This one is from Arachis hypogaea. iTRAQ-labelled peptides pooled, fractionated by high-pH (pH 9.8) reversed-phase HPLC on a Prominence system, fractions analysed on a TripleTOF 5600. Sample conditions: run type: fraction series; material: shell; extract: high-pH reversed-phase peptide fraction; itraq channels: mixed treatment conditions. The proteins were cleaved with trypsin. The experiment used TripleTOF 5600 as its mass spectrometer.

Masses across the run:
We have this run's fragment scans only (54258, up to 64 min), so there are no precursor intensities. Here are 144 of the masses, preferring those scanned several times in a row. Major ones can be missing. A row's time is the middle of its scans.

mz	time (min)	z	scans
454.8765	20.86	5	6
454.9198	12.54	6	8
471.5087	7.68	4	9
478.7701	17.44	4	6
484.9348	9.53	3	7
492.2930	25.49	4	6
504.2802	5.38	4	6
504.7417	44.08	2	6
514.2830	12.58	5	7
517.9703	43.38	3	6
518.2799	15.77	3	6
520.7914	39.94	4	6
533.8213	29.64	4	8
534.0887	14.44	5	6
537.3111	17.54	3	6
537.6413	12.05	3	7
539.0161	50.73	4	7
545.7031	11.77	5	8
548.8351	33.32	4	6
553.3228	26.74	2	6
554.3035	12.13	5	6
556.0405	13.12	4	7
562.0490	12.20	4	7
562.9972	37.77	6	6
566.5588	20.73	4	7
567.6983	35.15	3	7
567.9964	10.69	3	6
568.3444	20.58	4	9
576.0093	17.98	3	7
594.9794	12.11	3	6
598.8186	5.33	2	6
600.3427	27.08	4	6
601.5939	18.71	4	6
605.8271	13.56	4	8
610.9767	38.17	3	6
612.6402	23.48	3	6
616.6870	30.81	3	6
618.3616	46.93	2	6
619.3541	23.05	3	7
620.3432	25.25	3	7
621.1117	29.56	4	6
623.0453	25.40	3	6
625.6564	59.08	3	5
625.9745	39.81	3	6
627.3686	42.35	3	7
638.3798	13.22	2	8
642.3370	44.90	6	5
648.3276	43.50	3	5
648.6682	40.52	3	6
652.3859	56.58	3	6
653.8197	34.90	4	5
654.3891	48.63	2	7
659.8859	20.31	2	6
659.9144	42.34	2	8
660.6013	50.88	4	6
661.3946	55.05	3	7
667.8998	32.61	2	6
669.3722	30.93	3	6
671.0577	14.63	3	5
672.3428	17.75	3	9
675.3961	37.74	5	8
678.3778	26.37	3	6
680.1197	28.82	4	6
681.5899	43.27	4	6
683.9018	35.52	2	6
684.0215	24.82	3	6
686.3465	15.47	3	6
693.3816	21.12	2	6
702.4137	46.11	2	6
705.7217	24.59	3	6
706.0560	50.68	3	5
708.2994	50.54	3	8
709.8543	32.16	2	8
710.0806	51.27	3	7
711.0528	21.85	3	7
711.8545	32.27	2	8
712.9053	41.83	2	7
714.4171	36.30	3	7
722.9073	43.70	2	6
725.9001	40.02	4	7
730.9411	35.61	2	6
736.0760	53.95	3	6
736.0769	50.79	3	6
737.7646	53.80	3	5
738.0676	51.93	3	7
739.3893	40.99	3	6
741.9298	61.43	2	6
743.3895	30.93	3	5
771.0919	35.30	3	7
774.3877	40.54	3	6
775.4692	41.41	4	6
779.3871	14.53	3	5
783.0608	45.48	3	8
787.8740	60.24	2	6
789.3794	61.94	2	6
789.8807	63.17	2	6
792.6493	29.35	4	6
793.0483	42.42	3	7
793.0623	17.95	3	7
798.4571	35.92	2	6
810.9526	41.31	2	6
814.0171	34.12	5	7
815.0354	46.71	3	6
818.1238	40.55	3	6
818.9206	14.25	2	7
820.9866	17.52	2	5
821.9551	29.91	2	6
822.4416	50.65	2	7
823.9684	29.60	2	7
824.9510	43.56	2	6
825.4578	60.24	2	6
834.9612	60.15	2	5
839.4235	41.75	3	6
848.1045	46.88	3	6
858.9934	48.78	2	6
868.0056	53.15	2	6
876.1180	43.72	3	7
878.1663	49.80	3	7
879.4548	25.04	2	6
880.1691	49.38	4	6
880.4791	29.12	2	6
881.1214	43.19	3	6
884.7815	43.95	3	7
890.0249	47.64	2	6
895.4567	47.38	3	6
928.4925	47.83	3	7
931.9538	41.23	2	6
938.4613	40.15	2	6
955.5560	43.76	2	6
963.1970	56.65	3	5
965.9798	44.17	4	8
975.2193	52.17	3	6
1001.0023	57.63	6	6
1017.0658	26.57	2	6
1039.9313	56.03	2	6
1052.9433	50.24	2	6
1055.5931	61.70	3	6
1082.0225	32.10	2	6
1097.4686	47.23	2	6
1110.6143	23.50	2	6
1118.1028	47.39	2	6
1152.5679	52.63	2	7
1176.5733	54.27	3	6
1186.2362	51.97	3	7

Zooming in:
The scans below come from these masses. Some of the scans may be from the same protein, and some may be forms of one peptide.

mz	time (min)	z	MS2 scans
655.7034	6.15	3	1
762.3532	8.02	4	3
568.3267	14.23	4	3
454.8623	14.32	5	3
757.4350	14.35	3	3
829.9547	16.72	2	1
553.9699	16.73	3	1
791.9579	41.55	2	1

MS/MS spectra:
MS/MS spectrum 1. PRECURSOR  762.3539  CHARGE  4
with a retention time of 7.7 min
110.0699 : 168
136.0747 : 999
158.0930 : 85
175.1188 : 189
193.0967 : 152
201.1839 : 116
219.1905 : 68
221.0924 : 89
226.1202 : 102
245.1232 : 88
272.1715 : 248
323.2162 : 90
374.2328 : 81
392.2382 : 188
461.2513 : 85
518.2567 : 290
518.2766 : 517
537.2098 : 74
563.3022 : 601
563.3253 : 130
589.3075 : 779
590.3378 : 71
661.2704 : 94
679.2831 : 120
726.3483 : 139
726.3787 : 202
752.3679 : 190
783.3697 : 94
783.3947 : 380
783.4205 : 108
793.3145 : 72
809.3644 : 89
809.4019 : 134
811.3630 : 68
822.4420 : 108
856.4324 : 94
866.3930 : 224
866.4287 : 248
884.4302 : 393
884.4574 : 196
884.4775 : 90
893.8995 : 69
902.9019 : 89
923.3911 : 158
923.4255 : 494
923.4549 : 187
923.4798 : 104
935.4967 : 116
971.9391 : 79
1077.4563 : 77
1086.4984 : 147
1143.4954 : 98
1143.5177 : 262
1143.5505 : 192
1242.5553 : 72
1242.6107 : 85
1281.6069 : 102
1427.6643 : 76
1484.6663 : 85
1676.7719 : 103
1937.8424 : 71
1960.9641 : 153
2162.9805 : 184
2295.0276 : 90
Ions assigned: [(175.1188, "y1"), (461.2513, "y4"), (518.2766, "y5"), (589.3075, "y6"), (752.3679, "y7"), (809.4019, "y8"), (866.4287, "y9"), (923.4255, "y10"), (1086.4984, "y11"), (1143.5177, "y12"), (1242.6107, "y13"), (1427.6643, "y15"), (1484.6663, "y16"), (811.3630, "y17²⁺"), (1937.8424, "y21"), (2162.9805, "y23"), (1242.5553, "y26²⁺"), (392.2382, "b1"), (563.3022, "b3"), (726.3787, "b4"), (783.3947, "b5"), (884.4302, "b6"), (1281.6069, "b10"), (1676.7719, "b15"), (902.9019, "b16²⁺"), (2295.0276, "b22"), (158.0930, "y1-NH3"), (245.1232, "y2-NH3"), (893.8995, "b16-H2O²⁺"), (971.9391, "b18-H2O²⁺"), (193.0967, "YG-CO internal"), (221.0924, "YG internal"), (226.1202, "PQ internal"), (110.0699, "immonium H"), (136.0747, "immonium Y")]
Hits: {"(itraq8)-SGNYGTPQGN(deam)GSHGGQVGYGGGYAGAQSR": 0.95}
From: Heterogeneous nuclear ribonucleoprotein (Ahy_B09g098217, A0A444XQW6)

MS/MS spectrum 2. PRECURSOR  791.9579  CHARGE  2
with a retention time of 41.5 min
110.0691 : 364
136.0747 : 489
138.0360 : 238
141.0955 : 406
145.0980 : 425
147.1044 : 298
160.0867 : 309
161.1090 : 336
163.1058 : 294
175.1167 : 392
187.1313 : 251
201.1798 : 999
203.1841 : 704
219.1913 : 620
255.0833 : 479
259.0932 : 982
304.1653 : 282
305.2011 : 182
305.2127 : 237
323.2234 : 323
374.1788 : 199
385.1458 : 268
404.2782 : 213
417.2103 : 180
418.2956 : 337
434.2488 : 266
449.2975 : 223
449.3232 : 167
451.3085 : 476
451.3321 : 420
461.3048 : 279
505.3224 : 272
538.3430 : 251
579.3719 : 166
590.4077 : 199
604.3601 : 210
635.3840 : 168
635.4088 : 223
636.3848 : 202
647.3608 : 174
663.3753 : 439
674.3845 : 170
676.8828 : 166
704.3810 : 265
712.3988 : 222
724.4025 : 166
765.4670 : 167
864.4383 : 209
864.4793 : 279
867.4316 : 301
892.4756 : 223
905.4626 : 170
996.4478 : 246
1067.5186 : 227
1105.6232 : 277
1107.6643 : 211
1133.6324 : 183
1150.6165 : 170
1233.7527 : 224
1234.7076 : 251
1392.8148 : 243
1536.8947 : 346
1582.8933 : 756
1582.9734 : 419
Ions assigned: nothing assigned
Hits: unidentified

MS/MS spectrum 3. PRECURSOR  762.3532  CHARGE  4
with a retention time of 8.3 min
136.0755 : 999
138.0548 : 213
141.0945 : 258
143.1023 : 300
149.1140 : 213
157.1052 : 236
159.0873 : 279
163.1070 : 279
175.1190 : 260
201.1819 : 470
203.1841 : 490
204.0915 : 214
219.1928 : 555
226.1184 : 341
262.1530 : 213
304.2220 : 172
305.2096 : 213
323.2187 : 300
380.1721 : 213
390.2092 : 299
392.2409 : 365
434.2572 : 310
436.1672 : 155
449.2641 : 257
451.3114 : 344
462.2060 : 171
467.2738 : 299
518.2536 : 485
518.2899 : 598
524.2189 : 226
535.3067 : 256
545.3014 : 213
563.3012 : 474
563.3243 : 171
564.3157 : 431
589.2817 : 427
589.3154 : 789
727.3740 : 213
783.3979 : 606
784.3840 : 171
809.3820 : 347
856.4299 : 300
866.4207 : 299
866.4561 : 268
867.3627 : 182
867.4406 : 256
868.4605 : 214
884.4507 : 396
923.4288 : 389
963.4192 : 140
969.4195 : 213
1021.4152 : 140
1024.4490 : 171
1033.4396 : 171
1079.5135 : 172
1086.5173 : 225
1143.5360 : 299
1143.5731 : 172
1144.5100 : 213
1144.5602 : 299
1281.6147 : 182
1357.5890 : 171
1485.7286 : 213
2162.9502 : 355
Same precursor as scan 1. Recurring here: scan 1's b10, y1, y6, y9, y10, y11, y12 and y23.
Ions assigned: [(175.1190, "y1"), (262.1530, "y2"), (390.2092, "y3"), (589.3154, "y6"), (809.3820, "y8"), (866.4207, "y9"), (923.4288, "y10"), (1086.5173, "y11"), (1143.5360, "y12"), (589.2817, "y19³⁺"), (969.4195, "y21²⁺"), (1033.4396, "y22²⁺"), (2162.9502, "y23"), (392.2409, "b1"), (449.2641, "b2"), (563.3012, "b3"), (783.3979, "b5"), (884.4507, "b6"), (1281.6147, "b10"), (1024.4490, "y22-H2O²⁺"), (545.3014, "b3-H2O"), (535.3067, "a3"), (226.1184, "PQ internal"), (136.0755, "immonium Y")]
Hits: {"(itraq8)-SGNYGTPQGN(deam)GSHGGQVGYGGGYAGAQSR": 0.95}
From: Heterogeneous nuclear ribonucleoprotein (Ahy_B09g098217, A0A444XQW6)

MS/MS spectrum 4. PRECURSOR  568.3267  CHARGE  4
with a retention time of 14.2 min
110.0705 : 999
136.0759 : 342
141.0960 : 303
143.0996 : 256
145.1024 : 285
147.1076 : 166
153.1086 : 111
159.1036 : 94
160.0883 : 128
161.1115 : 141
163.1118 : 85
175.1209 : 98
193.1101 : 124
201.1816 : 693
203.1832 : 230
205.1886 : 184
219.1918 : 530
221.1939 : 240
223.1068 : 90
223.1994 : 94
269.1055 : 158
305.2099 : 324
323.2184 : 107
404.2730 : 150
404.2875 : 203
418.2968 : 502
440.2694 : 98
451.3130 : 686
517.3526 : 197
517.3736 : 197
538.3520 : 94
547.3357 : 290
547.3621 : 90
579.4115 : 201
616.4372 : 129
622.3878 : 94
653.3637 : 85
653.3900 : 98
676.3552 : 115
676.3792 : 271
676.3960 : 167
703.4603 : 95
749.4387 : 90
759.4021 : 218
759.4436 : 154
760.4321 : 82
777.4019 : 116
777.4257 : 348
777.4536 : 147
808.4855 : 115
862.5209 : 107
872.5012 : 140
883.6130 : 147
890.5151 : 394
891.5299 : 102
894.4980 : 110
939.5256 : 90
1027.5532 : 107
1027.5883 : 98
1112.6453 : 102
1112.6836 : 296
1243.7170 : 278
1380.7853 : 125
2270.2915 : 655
Ions assigned: [(451.3130, "y1"), (883.6130, "y2"), (1112.6836, "y5"), (1243.7170, "y6"), (1380.7853, "y7"), (418.2968, "b1"), (547.3357, "b2"), (676.3792, "b3"), (777.4257, "b4"), (890.5151, "b5"), (872.5012, "b5-H2O"), (862.5209, "a5"), (2270.2915, "prec"), (110.0705, "immonium H"), (305.2099, "intact tag")]
Hits: {"(itraq8)-IEETLHMGGN(deam)K(itraq8)K(itraq8)": 0.95}
From: Uncharacterized protein (Ahy_A06g029141, A0A445CSM1)

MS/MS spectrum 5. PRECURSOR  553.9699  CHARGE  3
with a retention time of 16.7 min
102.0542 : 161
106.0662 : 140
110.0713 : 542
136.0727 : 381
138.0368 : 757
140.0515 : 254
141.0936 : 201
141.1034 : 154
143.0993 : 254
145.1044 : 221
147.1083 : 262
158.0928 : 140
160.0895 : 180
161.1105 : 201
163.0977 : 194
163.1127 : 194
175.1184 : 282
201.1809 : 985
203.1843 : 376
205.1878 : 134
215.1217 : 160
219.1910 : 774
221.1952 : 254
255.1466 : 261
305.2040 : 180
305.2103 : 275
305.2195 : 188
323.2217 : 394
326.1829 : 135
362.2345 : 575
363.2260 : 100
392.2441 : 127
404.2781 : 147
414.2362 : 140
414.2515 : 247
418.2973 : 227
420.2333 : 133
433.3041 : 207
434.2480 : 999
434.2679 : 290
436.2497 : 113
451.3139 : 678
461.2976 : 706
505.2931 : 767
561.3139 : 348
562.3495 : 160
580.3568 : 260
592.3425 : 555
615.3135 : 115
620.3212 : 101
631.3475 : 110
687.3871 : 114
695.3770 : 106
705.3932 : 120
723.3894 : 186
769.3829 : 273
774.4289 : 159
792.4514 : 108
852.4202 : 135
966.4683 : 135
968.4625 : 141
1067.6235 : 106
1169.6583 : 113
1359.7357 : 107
Ions assigned: [(451.3139, "y1"), (580.3568, "y2"), (362.2345, "b1"), (461.2976, "b2"), (592.3425, "b3"), (723.3894, "b4"), (852.4202, "b5"), (966.4683, "b6"), (562.3495, "y2-H2O"), (433.3041, "a2"), (102.0542, "immonium E"), (305.2103, "intact tag")]
Hits: {"(itraq8)-GVMMENIEK(itraq8) isolated at M+1": 0.95, "(itraq8)-GVMMEN(deam)IEK(itraq8)": 0.05}
From: Vesicle-associated membrane protein (Ahy_A04g020244, A0A445DH96)

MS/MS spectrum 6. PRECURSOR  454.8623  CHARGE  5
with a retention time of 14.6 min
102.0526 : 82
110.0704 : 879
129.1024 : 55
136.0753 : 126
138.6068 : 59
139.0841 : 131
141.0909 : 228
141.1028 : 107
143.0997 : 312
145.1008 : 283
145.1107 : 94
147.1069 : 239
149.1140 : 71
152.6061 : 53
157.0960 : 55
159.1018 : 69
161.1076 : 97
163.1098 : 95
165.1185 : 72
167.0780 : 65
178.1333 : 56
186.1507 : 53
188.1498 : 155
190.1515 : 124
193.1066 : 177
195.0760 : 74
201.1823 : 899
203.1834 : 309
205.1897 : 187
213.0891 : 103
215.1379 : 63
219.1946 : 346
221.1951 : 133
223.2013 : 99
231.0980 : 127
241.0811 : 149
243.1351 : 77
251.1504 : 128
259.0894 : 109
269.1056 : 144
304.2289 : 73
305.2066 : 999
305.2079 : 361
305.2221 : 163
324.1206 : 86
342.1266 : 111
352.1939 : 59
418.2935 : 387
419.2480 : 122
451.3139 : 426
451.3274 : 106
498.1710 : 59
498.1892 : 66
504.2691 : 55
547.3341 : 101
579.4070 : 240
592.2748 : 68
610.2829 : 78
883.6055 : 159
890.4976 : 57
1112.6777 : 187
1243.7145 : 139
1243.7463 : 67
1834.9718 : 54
Same neutral mass as scan 4, in a different charge state and at about the same time. Shared peaks include that scan's b1, b2, b5, y1, y2, y5 and y6.
Ions assigned: [(451.3139, "y1"), (883.6055, "y2"), (1112.6777, "y5"), (1243.7145, "y6"), (418.2935, "b1"), (547.3341, "b2"), (890.4976, "b5"), (1834.9718, "y11-H2O"), (352.1939, "TLH internal"), (102.0526, "immonium E"), (110.0704, "immonium H"), (305.2079, "intact tag")]
Hits: {"(itraq8)-IEETLHMGGN(deam)K(itraq8)K(itraq8)": 0.95}
From: Uncharacterized protein (Ahy_A06g029141, A0A445CSM1)

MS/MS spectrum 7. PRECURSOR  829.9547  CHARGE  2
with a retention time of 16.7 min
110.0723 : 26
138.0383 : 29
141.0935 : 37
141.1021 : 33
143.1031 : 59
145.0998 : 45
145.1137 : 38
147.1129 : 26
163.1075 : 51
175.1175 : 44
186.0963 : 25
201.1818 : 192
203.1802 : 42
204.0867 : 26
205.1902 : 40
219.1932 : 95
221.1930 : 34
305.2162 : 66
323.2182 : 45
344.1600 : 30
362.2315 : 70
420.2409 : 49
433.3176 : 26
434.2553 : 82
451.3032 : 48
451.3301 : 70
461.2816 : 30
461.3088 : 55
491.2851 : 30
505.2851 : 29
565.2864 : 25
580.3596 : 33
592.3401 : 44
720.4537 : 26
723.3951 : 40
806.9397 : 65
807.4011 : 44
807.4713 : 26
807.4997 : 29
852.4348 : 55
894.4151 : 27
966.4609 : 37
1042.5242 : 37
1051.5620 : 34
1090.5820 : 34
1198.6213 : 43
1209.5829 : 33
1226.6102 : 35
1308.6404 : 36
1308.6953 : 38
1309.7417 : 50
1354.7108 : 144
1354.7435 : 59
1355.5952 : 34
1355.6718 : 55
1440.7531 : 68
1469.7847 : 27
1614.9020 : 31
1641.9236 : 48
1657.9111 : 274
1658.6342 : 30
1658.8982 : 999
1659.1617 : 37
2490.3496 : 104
Ions assigned: [(451.3301, "y1"), (580.3596, "y2"), (807.4997, "y4"), (1198.6213, "y7"), (362.2315, "b1"), (461.3088, "b2"), (592.3401, "b3"), (723.3951, "b4"), (852.4348, "b5"), (966.4609, "b6"), (433.3176, "a2"), (305.2162, "intact tag")]
Hits: {"(itraq8)-GVMMENIEK(itraq8)": 0.90}
From: Vesicle-associated membrane protein (Ahy_A04g020244, A0A445DH96)

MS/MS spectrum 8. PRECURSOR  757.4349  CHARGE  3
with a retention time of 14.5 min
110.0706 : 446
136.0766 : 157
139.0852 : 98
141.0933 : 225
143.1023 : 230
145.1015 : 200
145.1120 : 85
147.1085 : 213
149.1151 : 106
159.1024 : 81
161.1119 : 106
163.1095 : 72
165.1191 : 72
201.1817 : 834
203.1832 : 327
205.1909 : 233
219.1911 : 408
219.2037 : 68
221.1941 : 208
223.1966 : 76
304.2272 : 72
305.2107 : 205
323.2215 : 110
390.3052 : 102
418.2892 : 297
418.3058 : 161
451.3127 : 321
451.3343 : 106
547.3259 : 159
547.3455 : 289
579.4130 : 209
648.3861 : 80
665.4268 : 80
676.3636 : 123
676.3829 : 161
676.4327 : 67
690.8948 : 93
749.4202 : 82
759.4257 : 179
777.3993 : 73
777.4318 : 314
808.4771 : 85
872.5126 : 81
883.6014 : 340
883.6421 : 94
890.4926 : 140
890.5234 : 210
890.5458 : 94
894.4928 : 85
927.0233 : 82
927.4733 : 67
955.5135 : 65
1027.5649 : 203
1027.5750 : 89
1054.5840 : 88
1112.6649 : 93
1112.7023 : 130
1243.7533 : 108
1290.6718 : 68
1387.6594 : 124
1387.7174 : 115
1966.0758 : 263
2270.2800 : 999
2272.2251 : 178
The same neutral mass as scan 4, in a different charge state and at about the same time. The peaks in common include scan 4's b1, b2, b3, b4, b5, y1, y2 and y5.
Ions assigned: [(451.3127, "y1"), (883.6014, "y2"), (1112.7023, "y5"), (1243.7533, "y6"), (690.8948, "y7²⁺"), (927.0233, "y11²⁺"), (418.2892, "b1"), (547.3455, "b2"), (676.3829, "b3"), (777.4318, "b4"), (890.5234, "b5"), (1027.5750, "b6"), (1387.6594, "b10"), (759.4257, "b4-H2O"), (872.5126, "b5-H2O"), (390.3052, "a1"), (648.3861, "a3"), (110.0706, "immonium H"), (305.2107, "intact tag")]
Hits: {"(itraq8)-IEETLHMGGN(deam)K(itraq8)K(itraq8)": 0.70}
From: Uncharacterized protein (Ahy_A06g029141, A0A445CSM1), if the peptide is right

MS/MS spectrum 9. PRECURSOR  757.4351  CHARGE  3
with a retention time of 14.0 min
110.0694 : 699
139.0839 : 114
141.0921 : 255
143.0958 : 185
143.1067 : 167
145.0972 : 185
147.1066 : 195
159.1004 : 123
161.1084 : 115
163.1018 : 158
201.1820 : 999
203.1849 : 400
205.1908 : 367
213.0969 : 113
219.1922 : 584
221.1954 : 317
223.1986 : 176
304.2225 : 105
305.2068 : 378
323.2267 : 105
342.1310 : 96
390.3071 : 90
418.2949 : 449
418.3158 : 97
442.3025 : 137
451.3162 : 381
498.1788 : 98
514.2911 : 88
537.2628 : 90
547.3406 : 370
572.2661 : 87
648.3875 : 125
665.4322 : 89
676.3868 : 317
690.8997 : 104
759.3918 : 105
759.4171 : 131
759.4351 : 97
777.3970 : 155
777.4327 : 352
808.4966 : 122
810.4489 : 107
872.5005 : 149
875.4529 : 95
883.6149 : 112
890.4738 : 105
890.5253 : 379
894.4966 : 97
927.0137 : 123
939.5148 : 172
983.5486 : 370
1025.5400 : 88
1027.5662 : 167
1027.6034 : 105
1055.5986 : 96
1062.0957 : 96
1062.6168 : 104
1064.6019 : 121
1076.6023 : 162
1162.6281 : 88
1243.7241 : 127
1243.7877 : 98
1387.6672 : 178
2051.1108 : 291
Same neutral mass as scan 4, in a different charge state and at about the same time. Recurring here: that scan's b1, b2, b3, b4, b5, y1, y2 and y6.
Ions assigned: [(451.3162, "y1"), (883.6149, "y2"), (1243.7241, "y6"), (690.8997, "y7²⁺"), (927.0137, "y11²⁺"), (418.2949, "b1"), (547.3406, "b2"), (676.3868, "b3"), (777.4327, "b4"), (890.5253, "b5"), (1027.5662, "b6"), (514.2911, "b6²⁺"), (1387.6672, "b10"), (759.4171, "b4-H2O"), (872.5005, "b5-H2O"), (390.3071, "a1"), (648.3875, "a3"), (110.0694, "immonium H")]
Hits: {"(itraq8)-IEETLHMGGN(deam)K(itraq8)K(itraq8)": 0.65}
From: Uncharacterized protein (Ahy_A06g029141, A0A445CSM1), if the peptide is right

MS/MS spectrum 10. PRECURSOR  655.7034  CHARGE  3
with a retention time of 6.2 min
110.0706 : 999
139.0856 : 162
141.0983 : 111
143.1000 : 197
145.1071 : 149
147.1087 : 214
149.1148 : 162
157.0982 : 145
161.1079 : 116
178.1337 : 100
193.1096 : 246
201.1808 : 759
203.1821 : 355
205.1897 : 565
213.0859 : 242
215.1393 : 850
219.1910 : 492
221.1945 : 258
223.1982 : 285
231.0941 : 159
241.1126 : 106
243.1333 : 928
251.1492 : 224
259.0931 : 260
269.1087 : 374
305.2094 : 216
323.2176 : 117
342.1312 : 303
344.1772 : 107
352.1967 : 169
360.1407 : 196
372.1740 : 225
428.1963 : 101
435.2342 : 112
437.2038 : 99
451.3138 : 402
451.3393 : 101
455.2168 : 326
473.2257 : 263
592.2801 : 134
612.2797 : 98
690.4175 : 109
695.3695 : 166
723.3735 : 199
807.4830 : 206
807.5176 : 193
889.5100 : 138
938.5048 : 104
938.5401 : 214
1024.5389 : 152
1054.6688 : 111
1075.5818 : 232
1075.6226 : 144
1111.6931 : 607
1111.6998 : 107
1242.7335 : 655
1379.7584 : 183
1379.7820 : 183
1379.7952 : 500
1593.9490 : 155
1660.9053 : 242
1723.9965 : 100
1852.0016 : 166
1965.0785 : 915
Ions assigned: [(451.3138, "y1"), (1054.6688, "y4"), (1111.6998, "y5"), (1242.7335, "y6"), (1379.7952, "y7"), (690.4175, "y7²⁺"), (1593.9490, "y9"), (1852.0016, "y11"), (243.1333, "b2"), (372.1740, "b3"), (473.2257, "b4"), (723.3735, "b6"), (455.2168, "b4-H2O"), (215.1393, "a2"), (344.1772, "a3"), (695.3695, "a6"), (352.1967, "TLH internal"), (360.1407, "EET internal"), (110.0706, "immonium H"), (305.2094, "intact tag")]
Hits: {"IEETLHMGGNK(itraq8)K(itraq8)": 0.99}
From: Uncharacterized protein (Ahy_A06g029141, A0A445CSM1)

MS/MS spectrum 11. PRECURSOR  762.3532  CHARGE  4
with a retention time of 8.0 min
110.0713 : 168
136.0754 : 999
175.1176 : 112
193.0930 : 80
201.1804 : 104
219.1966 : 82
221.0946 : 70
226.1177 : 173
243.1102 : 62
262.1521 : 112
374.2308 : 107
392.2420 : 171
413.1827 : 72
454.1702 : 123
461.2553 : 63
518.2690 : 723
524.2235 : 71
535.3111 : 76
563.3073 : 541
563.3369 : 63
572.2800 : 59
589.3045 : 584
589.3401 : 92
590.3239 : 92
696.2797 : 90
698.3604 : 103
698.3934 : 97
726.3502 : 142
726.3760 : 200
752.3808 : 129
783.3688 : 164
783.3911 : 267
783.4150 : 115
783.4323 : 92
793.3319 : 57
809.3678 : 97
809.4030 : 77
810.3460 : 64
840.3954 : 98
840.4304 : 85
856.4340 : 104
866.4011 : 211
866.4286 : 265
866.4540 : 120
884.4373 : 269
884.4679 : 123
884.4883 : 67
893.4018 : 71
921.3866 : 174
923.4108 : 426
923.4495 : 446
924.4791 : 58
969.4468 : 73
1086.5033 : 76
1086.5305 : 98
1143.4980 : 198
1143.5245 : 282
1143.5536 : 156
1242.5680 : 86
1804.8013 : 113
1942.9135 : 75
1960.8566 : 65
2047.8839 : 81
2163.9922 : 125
Same precursor as scan 3 and at about the same time. Recurring here: scan 3's b6, y1, y2, y6, y9, y10, y11 and y12.
Ions assigned: [(175.1176, "y1"), (262.1521, "y2"), (461.2553, "y4"), (518.2690, "y5"), (589.3045, "y6"), (752.3808, "y7"), (809.4030, "y8"), (866.4011, "y9"), (923.4495, "y10"), (1086.5033, "y11"), (1143.5245, "y12"), (1242.5680, "y13"), (969.4468, "y21²⁺"), (392.2420, "b1"), (563.3073, "b3"), (726.3760, "b4"), (783.3911, "b5"), (884.4373, "b6"), (1804.8013, "b16"), (572.2800, "y6-NH3"), (2047.8839, "y22-H2O"), (866.4286, "b6-H2O"), (1942.9135, "b18-H2O"), (2163.9922, "b20-NH3"), (535.3111, "a3"), (221.0946, "YG internal"), (226.1177, "PQ internal"), (243.1102, "GGQ internal"), (110.0713, "immonium H"), (136.0754, "immonium Y")]
Hits: {"(itraq8)-SGNYGTPQGN(deam)GSHGGQVGYGGGYAGAQSR": 0.75, "(itraq8)-SGNYGTPQGNGSHGGQVGYGGGYAGAQSR isolated at M+1": 0.05}
From: Heterogeneous nuclear ribonucleoprotein (Ahy_B09g098217, A0A444XQW6), if the peptide is right

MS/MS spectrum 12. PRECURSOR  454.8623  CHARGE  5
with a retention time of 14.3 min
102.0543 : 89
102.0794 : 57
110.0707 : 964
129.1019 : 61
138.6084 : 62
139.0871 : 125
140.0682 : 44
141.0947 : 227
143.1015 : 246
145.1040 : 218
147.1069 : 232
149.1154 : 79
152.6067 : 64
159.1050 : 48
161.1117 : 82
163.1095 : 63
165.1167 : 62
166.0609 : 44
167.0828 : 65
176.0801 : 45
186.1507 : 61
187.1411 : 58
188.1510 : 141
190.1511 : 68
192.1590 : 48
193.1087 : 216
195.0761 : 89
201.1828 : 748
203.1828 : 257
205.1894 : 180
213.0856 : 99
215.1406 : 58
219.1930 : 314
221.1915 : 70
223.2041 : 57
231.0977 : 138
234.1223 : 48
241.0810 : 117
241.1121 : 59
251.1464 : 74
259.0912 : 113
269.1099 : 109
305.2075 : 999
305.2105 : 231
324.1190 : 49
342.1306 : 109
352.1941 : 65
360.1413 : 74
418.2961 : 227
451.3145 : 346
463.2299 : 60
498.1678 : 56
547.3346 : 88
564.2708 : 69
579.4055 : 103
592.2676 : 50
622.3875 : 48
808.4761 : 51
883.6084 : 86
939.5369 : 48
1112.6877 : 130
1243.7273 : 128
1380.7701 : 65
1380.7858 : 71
Same precursor as scan 6 and at about the same time. Recurring here: scan 6's b1, b2, y1, y5 and y6.
Ions assigned: [(451.3145, "y1"), (1112.6877, "y5"), (1243.7273, "y6"), (1380.7858, "y7"), (418.2961, "b1"), (547.3346, "b2"), (342.1306, "EET-H2O internal"), (360.1413, "EET internal"), (102.0543, "immonium E"), (110.0707, "immonium H"), (305.2105, "intact tag")]
Hits: {"(itraq8)-IEETLHMGGN(deam)K(itraq8)K(itraq8)": 0.80}
From: Uncharacterized protein (Ahy_A06g029141, A0A445CSM1), if the peptide is right

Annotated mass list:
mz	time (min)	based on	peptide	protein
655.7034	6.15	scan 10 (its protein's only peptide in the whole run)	IEETLHMGGNK(itraq8)K(itraq8)	Uncharacterized protein (A0A445CSM1) (rests on one peptide)
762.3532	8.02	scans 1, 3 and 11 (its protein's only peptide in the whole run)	(itraq8)-SGNYGTPQGN(deam)GSHGGQVGYGGGYAGAQSR	Heterogeneous nuclear ribonucleoprotein (A0A444XQW6) (rests on one peptide)
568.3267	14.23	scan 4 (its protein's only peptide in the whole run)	(itraq8)-IEETLHMGGN(deam)K(itraq8)K(itraq8)	Uncharacterized protein (A0A445CSM1) (rests on one peptide)
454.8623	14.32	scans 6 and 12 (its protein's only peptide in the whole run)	(itraq8)-IEETLHMGGN(deam)K(itraq8)K(itraq8)	Uncharacterized protein (A0A445CSM1) (rests on one peptide)
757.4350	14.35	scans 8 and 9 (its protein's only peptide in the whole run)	(itraq8)-IEETLHMGGN(deam)K(itraq8)K(itraq8) (uncertain)	Uncharacterized protein (A0A445CSM1), if the peptide is right (rests on one peptide)
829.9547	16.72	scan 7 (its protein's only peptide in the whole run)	(itraq8)-GVMMENIEK(itraq8)	Vesicle-associated membrane protein (A0A445DH96) (rests on one peptide)
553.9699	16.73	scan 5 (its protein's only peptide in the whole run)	(itraq8)-GVMMENIEK(itraq8) isolated at M+1	Vesicle-associated membrane protein (A0A445DH96) (rests on one peptide)
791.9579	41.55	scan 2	unknown	-